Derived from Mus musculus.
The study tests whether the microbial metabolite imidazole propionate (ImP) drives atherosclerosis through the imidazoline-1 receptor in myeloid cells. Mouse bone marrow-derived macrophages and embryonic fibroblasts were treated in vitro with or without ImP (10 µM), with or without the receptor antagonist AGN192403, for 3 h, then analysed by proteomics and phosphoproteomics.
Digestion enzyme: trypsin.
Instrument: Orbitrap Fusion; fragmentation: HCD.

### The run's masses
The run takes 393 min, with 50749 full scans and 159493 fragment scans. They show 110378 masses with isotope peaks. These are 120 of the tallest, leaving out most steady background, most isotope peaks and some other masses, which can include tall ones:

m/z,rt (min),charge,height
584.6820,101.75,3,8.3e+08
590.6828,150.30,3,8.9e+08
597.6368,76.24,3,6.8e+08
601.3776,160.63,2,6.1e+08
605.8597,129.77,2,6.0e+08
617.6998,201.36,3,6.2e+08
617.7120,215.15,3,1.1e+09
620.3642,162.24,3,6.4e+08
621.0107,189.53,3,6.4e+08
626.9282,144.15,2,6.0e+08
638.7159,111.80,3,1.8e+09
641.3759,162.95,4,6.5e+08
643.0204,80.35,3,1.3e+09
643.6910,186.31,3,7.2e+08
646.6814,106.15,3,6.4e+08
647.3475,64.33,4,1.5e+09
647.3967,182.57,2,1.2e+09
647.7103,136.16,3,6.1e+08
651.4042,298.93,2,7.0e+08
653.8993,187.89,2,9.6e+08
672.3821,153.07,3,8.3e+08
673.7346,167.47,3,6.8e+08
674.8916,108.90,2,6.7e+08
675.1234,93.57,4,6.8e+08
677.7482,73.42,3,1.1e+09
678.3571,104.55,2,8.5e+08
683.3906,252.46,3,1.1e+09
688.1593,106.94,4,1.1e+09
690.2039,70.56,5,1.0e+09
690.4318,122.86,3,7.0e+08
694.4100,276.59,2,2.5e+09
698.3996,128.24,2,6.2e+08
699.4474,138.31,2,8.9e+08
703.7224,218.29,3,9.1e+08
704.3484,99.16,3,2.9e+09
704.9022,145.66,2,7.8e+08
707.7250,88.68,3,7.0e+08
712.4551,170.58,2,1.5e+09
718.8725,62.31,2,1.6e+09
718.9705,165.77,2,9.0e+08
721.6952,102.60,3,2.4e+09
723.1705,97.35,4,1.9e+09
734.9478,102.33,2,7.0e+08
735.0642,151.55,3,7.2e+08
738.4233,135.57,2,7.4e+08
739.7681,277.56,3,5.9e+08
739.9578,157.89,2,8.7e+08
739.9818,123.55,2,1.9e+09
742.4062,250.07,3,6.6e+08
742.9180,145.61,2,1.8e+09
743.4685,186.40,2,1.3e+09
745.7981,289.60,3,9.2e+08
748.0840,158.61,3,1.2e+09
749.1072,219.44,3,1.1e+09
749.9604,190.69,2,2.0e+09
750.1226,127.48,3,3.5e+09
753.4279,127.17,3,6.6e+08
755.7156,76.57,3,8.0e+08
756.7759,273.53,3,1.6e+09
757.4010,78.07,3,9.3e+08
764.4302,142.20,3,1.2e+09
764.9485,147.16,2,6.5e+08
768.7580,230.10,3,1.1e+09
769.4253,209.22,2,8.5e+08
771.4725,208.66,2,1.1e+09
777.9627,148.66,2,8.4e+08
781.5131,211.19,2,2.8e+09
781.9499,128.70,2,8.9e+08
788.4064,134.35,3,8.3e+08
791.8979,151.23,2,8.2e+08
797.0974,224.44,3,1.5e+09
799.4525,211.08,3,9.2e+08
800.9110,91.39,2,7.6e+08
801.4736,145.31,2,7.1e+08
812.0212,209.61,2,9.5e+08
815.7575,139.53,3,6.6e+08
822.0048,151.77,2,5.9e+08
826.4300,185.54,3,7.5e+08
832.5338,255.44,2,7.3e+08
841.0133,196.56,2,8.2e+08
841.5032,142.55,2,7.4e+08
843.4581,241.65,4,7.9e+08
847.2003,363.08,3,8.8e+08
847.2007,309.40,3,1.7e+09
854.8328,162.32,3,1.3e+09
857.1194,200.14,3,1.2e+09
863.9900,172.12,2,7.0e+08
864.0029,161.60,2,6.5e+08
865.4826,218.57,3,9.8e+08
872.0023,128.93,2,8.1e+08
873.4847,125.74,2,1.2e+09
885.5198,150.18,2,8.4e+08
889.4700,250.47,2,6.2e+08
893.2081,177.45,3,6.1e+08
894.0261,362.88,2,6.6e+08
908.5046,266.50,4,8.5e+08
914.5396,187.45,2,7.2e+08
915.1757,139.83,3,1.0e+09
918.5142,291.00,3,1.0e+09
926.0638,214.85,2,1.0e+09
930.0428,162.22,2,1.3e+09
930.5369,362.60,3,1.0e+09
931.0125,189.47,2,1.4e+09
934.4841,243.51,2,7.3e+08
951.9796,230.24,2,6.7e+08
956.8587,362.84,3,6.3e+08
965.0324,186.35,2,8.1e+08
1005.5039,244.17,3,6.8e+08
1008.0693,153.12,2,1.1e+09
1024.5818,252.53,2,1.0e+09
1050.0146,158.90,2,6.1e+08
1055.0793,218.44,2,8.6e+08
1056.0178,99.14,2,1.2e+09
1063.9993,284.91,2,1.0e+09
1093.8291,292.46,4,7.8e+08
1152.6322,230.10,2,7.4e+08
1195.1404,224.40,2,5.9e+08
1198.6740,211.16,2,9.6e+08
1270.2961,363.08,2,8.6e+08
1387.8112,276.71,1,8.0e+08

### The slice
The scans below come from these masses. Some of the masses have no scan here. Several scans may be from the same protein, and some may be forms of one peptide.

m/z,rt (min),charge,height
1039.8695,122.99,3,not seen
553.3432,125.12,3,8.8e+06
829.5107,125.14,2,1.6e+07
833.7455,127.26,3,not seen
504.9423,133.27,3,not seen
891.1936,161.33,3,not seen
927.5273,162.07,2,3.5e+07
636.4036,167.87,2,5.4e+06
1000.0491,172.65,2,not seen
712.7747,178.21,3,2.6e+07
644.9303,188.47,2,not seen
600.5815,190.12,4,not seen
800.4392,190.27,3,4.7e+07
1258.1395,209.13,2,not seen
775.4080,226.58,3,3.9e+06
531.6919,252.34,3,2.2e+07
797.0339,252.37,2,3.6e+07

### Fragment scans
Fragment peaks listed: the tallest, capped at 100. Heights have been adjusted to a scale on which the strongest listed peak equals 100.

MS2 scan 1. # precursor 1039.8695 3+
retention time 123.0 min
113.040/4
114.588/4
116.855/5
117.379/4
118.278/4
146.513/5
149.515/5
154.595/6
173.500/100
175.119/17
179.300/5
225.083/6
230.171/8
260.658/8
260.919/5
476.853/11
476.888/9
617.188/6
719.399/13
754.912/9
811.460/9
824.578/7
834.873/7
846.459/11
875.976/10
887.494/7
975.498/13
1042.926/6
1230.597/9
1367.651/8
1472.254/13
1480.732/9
Peptide: (+304.21)-GEK(+304.21)EQQEAIEHIDEVQNEIDR (high, 90%)
From: Protein SET (Set, Q9EQU5)
Fragment ions: 175.119 y1, 719.399 b7^2, 754.912 b8^2, 811.460 b9^2, 875.976 b10^2, 1230.597 y10, 1367.651 y11, 1472.254 b20^2

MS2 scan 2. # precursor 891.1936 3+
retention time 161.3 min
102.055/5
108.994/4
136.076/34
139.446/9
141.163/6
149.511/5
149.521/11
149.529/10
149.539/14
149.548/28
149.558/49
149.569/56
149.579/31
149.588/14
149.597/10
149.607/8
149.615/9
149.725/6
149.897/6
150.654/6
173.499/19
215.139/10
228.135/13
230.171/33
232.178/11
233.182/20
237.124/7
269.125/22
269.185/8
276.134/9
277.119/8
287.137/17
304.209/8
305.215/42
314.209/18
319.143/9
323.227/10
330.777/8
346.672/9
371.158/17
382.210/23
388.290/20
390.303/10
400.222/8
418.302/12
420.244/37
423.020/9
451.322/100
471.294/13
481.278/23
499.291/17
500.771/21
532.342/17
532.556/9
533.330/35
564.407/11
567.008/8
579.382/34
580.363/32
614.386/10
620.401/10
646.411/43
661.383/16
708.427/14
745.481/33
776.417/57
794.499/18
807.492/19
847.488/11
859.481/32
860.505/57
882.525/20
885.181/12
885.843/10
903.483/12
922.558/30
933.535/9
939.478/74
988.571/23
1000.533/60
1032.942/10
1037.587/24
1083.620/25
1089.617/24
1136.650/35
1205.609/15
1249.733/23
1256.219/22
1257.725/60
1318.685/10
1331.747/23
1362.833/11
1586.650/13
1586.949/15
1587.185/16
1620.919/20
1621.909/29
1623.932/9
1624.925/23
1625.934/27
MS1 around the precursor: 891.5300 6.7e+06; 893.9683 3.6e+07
Peptide: (+304.21)-LNEQASEEILK(+304.21)VEQK(+304.21) selected as M+1 (high, 90%)
From: Protein SET (Set, Q9EQU5)
Fragment ions: 102.055 Imm-E, 305.215 tag ion, 390.303 a1, 418.302 b1, 451.322 y1, 532.342 b2, 579.382 y2, 620.401 y5^2, 661.383 b3, 708.427 y3, 807.492 y4, 885.181 p-NH3^3, 1037.587 b13-H2O^2, 1205.609 b8, 1318.685 b9

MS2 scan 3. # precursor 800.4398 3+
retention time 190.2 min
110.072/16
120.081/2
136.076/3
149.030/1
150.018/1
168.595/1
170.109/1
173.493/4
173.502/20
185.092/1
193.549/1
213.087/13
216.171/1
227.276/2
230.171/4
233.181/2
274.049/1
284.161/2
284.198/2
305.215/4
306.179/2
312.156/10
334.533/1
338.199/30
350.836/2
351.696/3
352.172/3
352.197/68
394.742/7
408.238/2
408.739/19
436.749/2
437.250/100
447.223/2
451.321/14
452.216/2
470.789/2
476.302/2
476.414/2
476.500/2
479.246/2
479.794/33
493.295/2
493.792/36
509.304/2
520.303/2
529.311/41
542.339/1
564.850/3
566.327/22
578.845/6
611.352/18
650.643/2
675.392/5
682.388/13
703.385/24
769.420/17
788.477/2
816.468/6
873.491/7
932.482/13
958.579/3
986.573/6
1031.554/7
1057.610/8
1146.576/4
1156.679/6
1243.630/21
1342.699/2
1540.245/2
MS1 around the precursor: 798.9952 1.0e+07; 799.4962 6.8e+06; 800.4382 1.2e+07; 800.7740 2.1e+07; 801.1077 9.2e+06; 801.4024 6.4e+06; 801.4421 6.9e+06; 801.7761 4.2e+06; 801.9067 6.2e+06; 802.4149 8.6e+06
Peptide: (+304.21)-GFGHIGIAVPDVYSAC(+57.02)K(+304.21) (very high, 99%)
From: Lactoylglutathione lyase (Glo1, Q9CPU0)
Fragment ions: 110.072 Imm-H, 120.081 Imm-F, 136.076 Imm-Y, 185.092 internal PD-CO, 213.087 internal PD, 284.198 internal IGI, 305.215 tag ion, 306.179 y2^2, 312.156 internal VPD, 352.197 b4^2, 408.739 b5^2, 437.250 b6^2, 451.321 y1, 493.792 b7^2, 509.304 b2, 520.303 b8-H2O^2, 529.311 b8^2, 566.327 b3, 578.845 b9^2, 611.352 y2, 675.392 a4, 682.388 y3, 703.385 b4, 769.420 y4, 788.477 a5, 816.468 b5, 873.491 b6, 932.482 y5, 958.579 a7, 986.573 b7, 1031.554 y6, 1057.610 b8, 1146.576 y7, 1156.679 b9, 1243.630 y8, 1342.699 y9

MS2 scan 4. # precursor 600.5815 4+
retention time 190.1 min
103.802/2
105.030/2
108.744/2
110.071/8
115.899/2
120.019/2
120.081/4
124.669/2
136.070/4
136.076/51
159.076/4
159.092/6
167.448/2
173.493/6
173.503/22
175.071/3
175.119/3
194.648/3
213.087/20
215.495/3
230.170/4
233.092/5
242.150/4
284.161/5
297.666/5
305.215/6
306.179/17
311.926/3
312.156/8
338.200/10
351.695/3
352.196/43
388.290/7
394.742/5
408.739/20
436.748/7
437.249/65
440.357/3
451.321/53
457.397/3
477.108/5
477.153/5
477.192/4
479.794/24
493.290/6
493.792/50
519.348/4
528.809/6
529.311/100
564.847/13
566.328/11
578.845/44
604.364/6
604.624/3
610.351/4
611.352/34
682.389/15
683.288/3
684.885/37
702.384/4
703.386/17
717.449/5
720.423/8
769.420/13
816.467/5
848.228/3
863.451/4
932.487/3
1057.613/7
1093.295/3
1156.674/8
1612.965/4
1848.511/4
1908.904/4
The same neutral mass as scan 3, in a different charge state and at about the same time. The peaks in common include scan 3's b9, b9^2, y1, y2, y2^2, y3, y4 and y5.
Peptide: (+304.21)-GFGHIGIAVPDVYSAC(+57.02)K(+304.21) (very high, 99%)
From: Lactoylglutathione lyase (Glo1, Q9CPU0)
Fragment ions: 110.071 Imm-H, 120.081 Imm-F, 136.076 Imm-Y, 159.076 internal SA, 213.087 internal PD, 242.150 internal GIA, 297.666 y2-NH3^2, 305.215 tag ion, 306.179 y2^2, 312.156 internal VPD, 352.196 b4^2, 408.739 b5^2, 437.249 b6^2, 451.321 y1, 493.792 b7^2, 529.311 b8^2, 566.328 b3, 578.845 b9^2, 611.352 y2, 682.389 y3, 684.885 b11^2, 703.386 b4, 769.420 y4, 816.467 b5, 932.487 y5, 1057.613 b8, 1156.674 b9

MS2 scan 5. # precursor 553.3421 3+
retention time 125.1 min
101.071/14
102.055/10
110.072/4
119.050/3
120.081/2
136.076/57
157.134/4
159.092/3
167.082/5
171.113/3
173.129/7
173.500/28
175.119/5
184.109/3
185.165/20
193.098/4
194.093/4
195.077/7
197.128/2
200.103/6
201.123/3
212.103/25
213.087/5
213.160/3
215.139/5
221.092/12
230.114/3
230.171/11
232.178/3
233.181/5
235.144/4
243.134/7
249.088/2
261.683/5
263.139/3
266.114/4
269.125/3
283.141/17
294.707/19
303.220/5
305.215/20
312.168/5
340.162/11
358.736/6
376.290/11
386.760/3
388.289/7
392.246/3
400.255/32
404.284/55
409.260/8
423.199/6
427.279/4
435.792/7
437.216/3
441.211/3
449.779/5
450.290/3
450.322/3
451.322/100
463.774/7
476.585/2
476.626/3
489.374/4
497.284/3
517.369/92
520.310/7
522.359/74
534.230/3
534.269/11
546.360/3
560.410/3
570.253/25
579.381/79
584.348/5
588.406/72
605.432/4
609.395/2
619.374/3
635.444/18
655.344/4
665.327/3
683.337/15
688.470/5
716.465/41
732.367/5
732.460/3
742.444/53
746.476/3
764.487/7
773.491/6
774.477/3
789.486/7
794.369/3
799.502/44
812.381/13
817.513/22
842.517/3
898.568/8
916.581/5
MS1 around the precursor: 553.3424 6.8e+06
Peptide: (+304.21)-VIAQTVYGAK(+304.21) (very high, 99%)
From: Monofunctional C1-tetrahydrofolate synthase, mitochondrial (Mthfd1l, Q3V3R1)
Fragment ions: 101.071 Imm-Q, 136.076 Imm-Y, 173.129 internal TV-CO, 193.098 internal YG-CO, 200.103 internal AQ, 201.123 internal TV, 212.103 internal QT-H2O, 221.092 internal YG, 230.114 internal QT, 235.144 internal VY-CO, 261.683 y2^2, 263.139 internal VY, 305.215 tag ion, 376.290 a1, 404.284 b1, 451.322 y1, 489.374 a2, 517.369 b2, 522.359 y2, 560.410 a3, 579.381 y3, 588.406 b3, 688.470 a4, 716.465 b4, 742.444 y4, 799.502 b5-H2O, 817.513 b5, 898.568 b6-H2O, 916.581 b6

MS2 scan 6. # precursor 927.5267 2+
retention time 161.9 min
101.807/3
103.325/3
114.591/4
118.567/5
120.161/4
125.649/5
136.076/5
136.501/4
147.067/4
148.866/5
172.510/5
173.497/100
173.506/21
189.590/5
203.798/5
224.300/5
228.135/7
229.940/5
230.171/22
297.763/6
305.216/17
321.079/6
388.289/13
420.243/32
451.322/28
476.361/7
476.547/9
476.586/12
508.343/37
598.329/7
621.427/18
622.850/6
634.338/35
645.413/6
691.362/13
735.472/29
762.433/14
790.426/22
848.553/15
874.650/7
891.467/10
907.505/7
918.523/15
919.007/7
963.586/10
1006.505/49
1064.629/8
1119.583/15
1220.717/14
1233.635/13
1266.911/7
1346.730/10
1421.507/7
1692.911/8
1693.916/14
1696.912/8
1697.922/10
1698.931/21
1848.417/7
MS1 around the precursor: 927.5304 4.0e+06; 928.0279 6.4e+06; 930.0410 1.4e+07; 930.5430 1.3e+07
Peptide: (+304.21)-DVDGVTDINLGK(+304.21) (very high, 99%)
From: Monofunctional C1-tetrahydrofolate synthase, mitochondrial (Mthfd1l, Q3V3R1)
Fragment ions: 228.135 internal IN, 305.216 tag ion, 420.243 b1, 451.322 y1, 508.343 y2, 621.427 y3, 634.338 b3, 691.362 b4, 735.472 y4, 762.433 a5, 790.426 b5, 848.553 y5, 891.467 b6, 918.523 p-H2O^2, 919.007 p-NH3^2, 963.586 y6, 1006.505 b7, 1064.629 y7, 1119.583 b8, 1220.717 y9, 1233.635 b9, 1346.730 b10

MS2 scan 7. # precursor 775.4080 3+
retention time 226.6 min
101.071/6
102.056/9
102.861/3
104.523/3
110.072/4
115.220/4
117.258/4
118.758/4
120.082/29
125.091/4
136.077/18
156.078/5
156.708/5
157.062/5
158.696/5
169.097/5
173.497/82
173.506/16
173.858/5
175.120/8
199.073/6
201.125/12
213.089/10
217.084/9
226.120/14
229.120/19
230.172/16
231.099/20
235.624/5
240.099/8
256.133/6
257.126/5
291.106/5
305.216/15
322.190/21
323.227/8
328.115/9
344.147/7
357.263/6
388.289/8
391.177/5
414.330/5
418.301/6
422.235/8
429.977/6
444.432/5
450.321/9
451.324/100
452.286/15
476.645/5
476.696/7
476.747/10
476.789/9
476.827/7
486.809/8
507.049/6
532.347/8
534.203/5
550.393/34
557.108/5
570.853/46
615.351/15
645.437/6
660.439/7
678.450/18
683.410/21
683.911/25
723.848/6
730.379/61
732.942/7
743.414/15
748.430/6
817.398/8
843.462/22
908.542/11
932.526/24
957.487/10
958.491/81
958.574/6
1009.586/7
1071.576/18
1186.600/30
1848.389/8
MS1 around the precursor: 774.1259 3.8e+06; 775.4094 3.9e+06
Peptide: (+304.21)-FYDIDLDTETEQVK(+304.21) (very high, 99%)
From: Monofunctional C1-tetrahydrofolate synthase, mitochondrial (Mthfd1l, Q3V3R1)
Fragment ions: 101.071 Imm-Q, 102.056 Imm-E, 120.082 Imm-F, 136.077 Imm-Y, 305.216 tag ion, 344.147 internal DID, 451.324 y1, 452.286 b1, 550.393 y2, 615.351 b2, 660.439 y3-H2O, 678.450 y3, 730.379 b3, 843.462 b4, 908.542 y5, 958.491 b5, 1071.576 b6, 1186.600 b7

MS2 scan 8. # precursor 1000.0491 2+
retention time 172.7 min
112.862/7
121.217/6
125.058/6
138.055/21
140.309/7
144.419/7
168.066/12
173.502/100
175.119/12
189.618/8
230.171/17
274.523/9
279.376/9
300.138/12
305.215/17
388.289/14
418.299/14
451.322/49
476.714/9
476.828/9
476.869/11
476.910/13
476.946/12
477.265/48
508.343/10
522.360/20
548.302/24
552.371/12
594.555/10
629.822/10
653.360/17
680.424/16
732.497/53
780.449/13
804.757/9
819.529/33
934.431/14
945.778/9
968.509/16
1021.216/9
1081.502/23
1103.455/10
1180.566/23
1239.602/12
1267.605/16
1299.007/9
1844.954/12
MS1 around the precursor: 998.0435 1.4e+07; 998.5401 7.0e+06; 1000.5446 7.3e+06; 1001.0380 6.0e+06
Peptide: (+304.21)-GDAPEC(+57.02)FVSPLAK(+304.21) (very high, 99%)
From: Monofunctional C1-tetrahydrofolate synthase, mitochondrial (Mthfd1l, Q3V3R1)
Fragment ions: 305.215 tag ion, 451.322 y1, 477.265 b2, 522.360 y2, 548.302 b3, 732.497 y4, 819.529 y5, 934.431 b6, 1081.502 b7, 1180.566 b8, 1239.602 a9, 1267.605 b9

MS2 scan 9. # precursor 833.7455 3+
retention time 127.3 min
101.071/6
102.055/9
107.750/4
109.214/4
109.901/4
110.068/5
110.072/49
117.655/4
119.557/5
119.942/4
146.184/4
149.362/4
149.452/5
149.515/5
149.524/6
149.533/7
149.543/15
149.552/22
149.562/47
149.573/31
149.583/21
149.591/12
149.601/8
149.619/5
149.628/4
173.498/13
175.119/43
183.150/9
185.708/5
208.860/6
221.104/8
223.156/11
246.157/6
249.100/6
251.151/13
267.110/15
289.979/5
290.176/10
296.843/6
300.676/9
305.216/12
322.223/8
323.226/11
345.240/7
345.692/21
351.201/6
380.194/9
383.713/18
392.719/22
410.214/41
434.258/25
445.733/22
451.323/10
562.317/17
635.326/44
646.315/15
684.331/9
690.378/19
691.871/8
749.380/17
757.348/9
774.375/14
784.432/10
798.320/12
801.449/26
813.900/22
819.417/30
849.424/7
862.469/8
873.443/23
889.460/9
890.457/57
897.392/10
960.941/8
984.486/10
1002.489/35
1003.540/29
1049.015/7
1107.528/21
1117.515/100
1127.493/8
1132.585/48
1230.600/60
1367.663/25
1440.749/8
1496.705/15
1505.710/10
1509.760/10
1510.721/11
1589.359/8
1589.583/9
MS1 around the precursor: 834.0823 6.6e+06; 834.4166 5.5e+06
Compared with scan 1, this peptide measures about 618.37 Da lighter. Recurring here: scan 1's y1, y10 and y11.
Peptide: (+304.21)-EQQEAIEHIDEVQNEIDR (very high, 99%)
From: Protein SET (Set, Q9EQU5)
Fragment ions: 101.071 Imm-Q, 102.055 Imm-E, 110.072 Imm-H, 175.119 y1, 223.156 internal HI-CO, 249.100 internal EH-H2O, 251.151 internal HI, 267.110 internal EH, 305.216 tag ion, 380.194 internal IEH, 434.258 b1, 562.317 b2, 635.326 b8^2, 646.315 y5, 684.331 y11^2, 690.378 b3, 691.871 b9^2, 749.380 b10^2, 757.348 y6-NH3, 774.375 y6, 813.900 b11^2, 819.417 b4, 873.443 y7, 890.457 b5, 984.486 b14^2, 1002.489 y8, 1003.540 b6, 1049.015 b15^2, 1117.515 y9, 1132.585 b7, 1230.600 y10, 1367.663 y11, 1496.705 y12

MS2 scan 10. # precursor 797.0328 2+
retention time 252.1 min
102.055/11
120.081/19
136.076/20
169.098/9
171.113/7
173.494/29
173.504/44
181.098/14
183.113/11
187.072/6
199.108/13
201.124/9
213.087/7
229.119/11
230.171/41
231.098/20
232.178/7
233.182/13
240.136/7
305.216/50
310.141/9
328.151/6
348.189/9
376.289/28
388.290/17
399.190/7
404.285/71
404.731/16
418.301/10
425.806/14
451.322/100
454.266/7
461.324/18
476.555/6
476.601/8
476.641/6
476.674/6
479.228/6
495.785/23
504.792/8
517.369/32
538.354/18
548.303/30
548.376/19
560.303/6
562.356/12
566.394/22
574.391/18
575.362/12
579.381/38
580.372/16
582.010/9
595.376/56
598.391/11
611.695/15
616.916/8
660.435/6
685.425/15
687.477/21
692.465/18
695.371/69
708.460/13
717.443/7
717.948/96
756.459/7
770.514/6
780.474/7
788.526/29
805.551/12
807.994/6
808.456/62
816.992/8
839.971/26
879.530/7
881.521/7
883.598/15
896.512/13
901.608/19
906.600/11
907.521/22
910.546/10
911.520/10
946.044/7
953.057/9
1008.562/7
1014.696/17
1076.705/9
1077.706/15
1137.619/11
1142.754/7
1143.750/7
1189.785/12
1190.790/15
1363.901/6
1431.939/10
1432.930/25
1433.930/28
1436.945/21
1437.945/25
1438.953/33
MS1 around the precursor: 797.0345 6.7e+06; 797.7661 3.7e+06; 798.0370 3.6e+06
Peptide: (+304.21)-VLGLTLLQK(+304.21) (very high, 99%)
From: Lactoylglutathione lyase (Glo1, Q9CPU0)
Fragment ions: 305.216 tag ion, 376.289 a1, 404.285 b1, 451.322 y1, 517.369 b2, 562.356 y2-NH3, 574.391 b3, 579.381 y2, 687.477 b4, 692.465 y3, 770.514 b5-H2O, 788.526 b5, 805.551 y4, 883.598 b6-H2O, 901.608 b6, 906.600 y5, 1014.696 b7, 1076.705 y7, 1142.754 b8, 1143.750 b8+i, 1189.785 y8, 1190.790 y8+i

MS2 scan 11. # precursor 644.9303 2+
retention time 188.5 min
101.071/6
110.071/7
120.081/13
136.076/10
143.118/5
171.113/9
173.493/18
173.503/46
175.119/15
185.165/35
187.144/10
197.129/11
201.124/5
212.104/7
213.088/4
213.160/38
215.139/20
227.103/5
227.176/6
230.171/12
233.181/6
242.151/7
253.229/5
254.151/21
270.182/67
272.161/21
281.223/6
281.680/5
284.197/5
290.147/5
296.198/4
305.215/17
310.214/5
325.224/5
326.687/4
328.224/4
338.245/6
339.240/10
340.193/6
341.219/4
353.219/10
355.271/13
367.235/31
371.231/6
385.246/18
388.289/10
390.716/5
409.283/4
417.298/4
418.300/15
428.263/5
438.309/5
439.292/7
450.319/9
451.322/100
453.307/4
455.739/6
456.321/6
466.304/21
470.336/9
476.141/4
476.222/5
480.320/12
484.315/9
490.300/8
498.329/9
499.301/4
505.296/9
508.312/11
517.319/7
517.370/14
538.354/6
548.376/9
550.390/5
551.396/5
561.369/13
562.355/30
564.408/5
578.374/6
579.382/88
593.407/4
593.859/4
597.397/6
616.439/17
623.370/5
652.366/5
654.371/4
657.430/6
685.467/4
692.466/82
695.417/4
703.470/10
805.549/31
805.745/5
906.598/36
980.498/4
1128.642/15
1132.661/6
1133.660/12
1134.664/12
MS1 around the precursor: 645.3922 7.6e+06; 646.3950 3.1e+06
Compared with scan 10, this peptide measures about 304.20 Da lighter. Recurring here: that scan's y1, y2, y3, y4 and y5. Shifted by that mass: that scan's b2 to 213.160, b3 to 270.182, b5 to 484.315, b6 to 597.397.
Peptide: VLGLTLLQK(+304.21) (very high, 99%)
From: Lactoylglutathione lyase (Glo1, Q9CPU0)
Fragment ions: 101.071 Imm-Q, 143.118 internal LG-CO, 171.113 internal LG, 185.165 a2, 187.144 internal LT-CO, 197.129 internal LT-H2O, 213.160 b2, 215.139 internal LT, 227.176 internal LL, 242.151 internal LQ, 254.151 internal GLT-H2O, 270.182 b3, 272.161 internal GLT, 284.197 internal LGL, 305.215 tag ion, 310.214 internal LTL-H2O, 328.224 internal LTL, 385.246 internal LGLT, 451.322 y1, 456.321 a5, 466.304 b5-H2O, 484.315 b5, 561.369 y2-H2O, 562.355 y2-NH3, 579.382 y2, 597.397 b6, 692.466 y3, 805.549 y4, 906.598 y5

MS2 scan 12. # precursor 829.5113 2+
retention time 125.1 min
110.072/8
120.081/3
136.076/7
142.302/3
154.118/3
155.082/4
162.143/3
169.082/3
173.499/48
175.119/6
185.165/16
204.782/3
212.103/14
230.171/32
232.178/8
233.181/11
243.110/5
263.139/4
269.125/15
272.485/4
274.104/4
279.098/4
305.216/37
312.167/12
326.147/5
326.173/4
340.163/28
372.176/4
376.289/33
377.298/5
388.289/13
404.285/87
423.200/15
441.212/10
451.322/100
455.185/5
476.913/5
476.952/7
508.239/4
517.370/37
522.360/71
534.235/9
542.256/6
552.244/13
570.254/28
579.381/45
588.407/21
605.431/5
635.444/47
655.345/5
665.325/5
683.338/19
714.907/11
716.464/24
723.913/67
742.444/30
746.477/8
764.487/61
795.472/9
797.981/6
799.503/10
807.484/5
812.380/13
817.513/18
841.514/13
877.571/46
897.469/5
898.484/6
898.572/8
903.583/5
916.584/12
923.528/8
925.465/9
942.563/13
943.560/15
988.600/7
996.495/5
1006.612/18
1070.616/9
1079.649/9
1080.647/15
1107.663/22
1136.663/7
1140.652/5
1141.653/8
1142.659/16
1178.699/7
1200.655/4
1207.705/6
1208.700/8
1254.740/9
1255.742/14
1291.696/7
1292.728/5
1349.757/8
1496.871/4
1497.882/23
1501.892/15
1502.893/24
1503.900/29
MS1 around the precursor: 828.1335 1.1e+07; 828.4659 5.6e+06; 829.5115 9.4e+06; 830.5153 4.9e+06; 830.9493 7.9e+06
The same neutral mass as scan 5, at another charge and at about the same time. The peaks in common include that scan's b3, b4, b5, b6, y1, y2, y3 and y4.
Peptide: (+304.21)-VIAQTVYGAK(+304.21) (very high, 99%)
From: Monofunctional C1-tetrahydrofolate synthase, mitochondrial (Mthfd1l, Q3V3R1)
Fragment ions: 136.076 Imm-Y, 305.216 tag ion, 376.289 a1, 404.285 b1, 451.322 y1, 517.370 b2, 522.360 y2, 579.381 y3, 588.407 b3, 716.464 b4, 742.444 y4, 799.503 b5-H2O, 817.513 b5, 841.514 y5, 898.572 b6-H2O, 916.584 b6, 942.563 y6, 943.560 y6+i, 1070.616 y7, 1079.649 b7, 1136.663 b8, 1141.653 y8, 1207.705 b9, 1208.700 b9+i, 1254.740 y9, 1255.742 y9+i

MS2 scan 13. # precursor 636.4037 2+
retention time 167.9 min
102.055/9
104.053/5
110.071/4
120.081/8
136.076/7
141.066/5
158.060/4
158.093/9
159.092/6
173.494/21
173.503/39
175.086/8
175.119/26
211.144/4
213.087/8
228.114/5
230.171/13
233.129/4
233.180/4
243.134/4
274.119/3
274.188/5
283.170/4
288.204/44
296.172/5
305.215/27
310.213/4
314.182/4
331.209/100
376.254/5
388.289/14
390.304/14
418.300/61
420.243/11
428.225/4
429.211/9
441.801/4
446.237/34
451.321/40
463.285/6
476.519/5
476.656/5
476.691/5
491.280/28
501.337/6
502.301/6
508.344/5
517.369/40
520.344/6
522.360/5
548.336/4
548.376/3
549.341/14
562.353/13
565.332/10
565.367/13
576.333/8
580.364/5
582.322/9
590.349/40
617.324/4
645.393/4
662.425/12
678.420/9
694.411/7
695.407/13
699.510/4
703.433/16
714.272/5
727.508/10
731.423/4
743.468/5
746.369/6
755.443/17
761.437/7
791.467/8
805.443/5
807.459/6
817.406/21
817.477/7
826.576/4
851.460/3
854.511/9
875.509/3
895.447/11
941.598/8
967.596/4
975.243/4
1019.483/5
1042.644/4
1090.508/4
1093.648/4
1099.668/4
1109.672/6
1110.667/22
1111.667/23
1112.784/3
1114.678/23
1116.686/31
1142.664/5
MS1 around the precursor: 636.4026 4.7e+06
Peptide: (+304.21)-LVPLVN(+0.98)GVR (very high, 99%)
From: Monofunctional C1-tetrahydrofolate synthase, mitochondrial (Mthfd1l, Q3V3R1)
Fragment ions: 158.093 y1-NH3, 175.119 y1, 274.188 y2, 305.215 tag ion, 310.213 internal VPL, 314.182 y3-NH3, 331.209 y3, 390.304 a1, 418.300 b1, 428.225 y4-H2O, 429.211 y4-NH3, 446.237 y4, 517.369 b2, 699.510 a4, 727.508 b4, 755.443 y7, 826.576 b5, 854.511 y8, 941.598 b6

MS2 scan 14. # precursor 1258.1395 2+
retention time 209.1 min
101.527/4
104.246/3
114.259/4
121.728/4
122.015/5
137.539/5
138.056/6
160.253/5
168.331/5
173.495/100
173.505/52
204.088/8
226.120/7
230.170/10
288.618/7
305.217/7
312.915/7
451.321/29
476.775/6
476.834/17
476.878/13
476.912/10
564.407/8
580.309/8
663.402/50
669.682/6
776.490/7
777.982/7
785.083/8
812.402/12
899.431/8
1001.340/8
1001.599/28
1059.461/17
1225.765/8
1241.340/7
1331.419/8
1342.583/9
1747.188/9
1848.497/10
Peptide: (+304.21)-GSMTMSC(+57.02)PWATPQLPDK(+304.21) (very high, 99%)
From: Monofunctional C1-tetrahydrofolate synthase, mitochondrial (Mthfd1l, Q3V3R1)
Fragment ions: 305.217 tag ion, 451.321 y1, 580.309 b3, 663.402 y3, 776.490 y4, 812.402 b5, 899.431 b6, 1001.599 y6, 1059.461 b7, 1342.583 b9

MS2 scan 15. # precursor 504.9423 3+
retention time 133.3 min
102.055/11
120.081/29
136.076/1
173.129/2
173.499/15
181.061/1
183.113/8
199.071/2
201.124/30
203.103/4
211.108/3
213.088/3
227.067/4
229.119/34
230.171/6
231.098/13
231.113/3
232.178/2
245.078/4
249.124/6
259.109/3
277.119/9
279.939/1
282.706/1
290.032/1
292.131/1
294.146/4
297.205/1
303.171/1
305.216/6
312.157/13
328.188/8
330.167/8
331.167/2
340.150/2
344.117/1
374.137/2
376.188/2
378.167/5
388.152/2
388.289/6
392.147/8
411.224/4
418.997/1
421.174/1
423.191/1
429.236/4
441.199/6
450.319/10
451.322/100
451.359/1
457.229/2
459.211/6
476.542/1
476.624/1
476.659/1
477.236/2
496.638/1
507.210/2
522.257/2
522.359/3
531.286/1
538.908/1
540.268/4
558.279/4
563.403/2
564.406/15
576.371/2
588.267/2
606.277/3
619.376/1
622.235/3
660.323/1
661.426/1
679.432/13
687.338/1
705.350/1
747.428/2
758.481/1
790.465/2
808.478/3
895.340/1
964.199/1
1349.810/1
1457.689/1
Peptide: VEVTEFEDIK(+304.21) (very high, 99%)
From: Protein SET (Set, Q9EQU5)
Fragment ions: 102.055 Imm-E, 120.081 Imm-F, 201.124 a2, 203.103 internal TE-CO, 211.108 b2-H2O, 213.088 internal TE-H2O, 227.067 internal ED-H2O, 229.119 b2, 231.098 internal TE, 245.078 internal ED, 249.124 internal EF-CO, 259.109 internal EF-H2O, 277.119 internal EF, 282.706 y2^2, 305.216 tag ion, 312.157 internal EVT-H2O, 328.188 b3, 330.167 internal EVT, 374.137 internal FED-H2O, 378.167 internal TEF, 392.147 internal FED, 411.224 b4-H2O, 429.236 b4, 451.322 y1, 459.211 internal EVTE, 477.236 internal VTEF, 507.210 internal TEFE, 540.268 b5-H2O, 558.279 b5, 564.406 y2, 661.426 y3-H2O, 679.432 y3, 687.338 b6-H2O, 705.350 b6, 790.465 y4-H2O, 808.478 y4

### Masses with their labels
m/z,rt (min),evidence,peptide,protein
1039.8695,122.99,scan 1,(+304.21)-GEK(+304.21)EQQEAIEHIDEVQNEIDR,Set
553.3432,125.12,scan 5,(+304.21)-VIAQTVYGAK(+304.21),Mthfd1l
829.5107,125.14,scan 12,(+304.21)-VIAQTVYGAK(+304.21),Mthfd1l
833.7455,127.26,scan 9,(+304.21)-EQQEAIEHIDEVQNEIDR,Set
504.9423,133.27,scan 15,VEVTEFEDIK(+304.21),Set
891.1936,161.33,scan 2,(+304.21)-LNEQASEEILK(+304.21)VEQK(+304.21) selected as M+1,Set
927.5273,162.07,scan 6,(+304.21)-DVDGVTDINLGK(+304.21),Mthfd1l
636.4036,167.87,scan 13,(+304.21)-LVPLVN(+0.98)GVR,Mthfd1l
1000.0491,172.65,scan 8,(+304.21)-GDAPEC(+57.02)FVSPLAK(+304.21),Mthfd1l
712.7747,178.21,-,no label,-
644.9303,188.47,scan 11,VLGLTLLQK(+304.21),Glo1
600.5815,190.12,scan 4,(+304.21)-GFGHIGIAVPDVYSAC(+57.02)K(+304.21),Glo1
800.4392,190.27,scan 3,(+304.21)-GFGHIGIAVPDVYSAC(+57.02)K(+304.21),Glo1
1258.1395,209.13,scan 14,(+304.21)-GSMTMSC(+57.02)PWATPQLPDK(+304.21),Mthfd1l
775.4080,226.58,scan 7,(+304.21)-FYDIDLDTETEQVK(+304.21),Mthfd1l
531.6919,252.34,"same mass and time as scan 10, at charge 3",(+304.21)-VLGLTLLQK(+304.21),Glo1
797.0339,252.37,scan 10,(+304.21)-VLGLTLLQK(+304.21),Glo1

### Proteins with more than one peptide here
- Scans 1, 2, 9 and 15: 4 peptides of Protein SET (Set, Q9EQU5). These scans cover residues 36-71 and 122-131 of its 289 residues.
- Scans 3, 4, 10 and 11: 2 peptides of Lactoylglutathione lyase (Glo1, Q9CPU0). These scans cover residues 52-60 and 124-140 of its 184 residues.
- Scans 5, 6, 7, 8, 12, 13 and 14: 6 peptides of Monofunctional C1-tetrahydrofolate synthase, mitochondrial (Mthfd1l, Q3V3R1). These scans cover residues 177-188, 192-204, 243-259, 521-529, 870-879 and 961-974 of its 977 residues.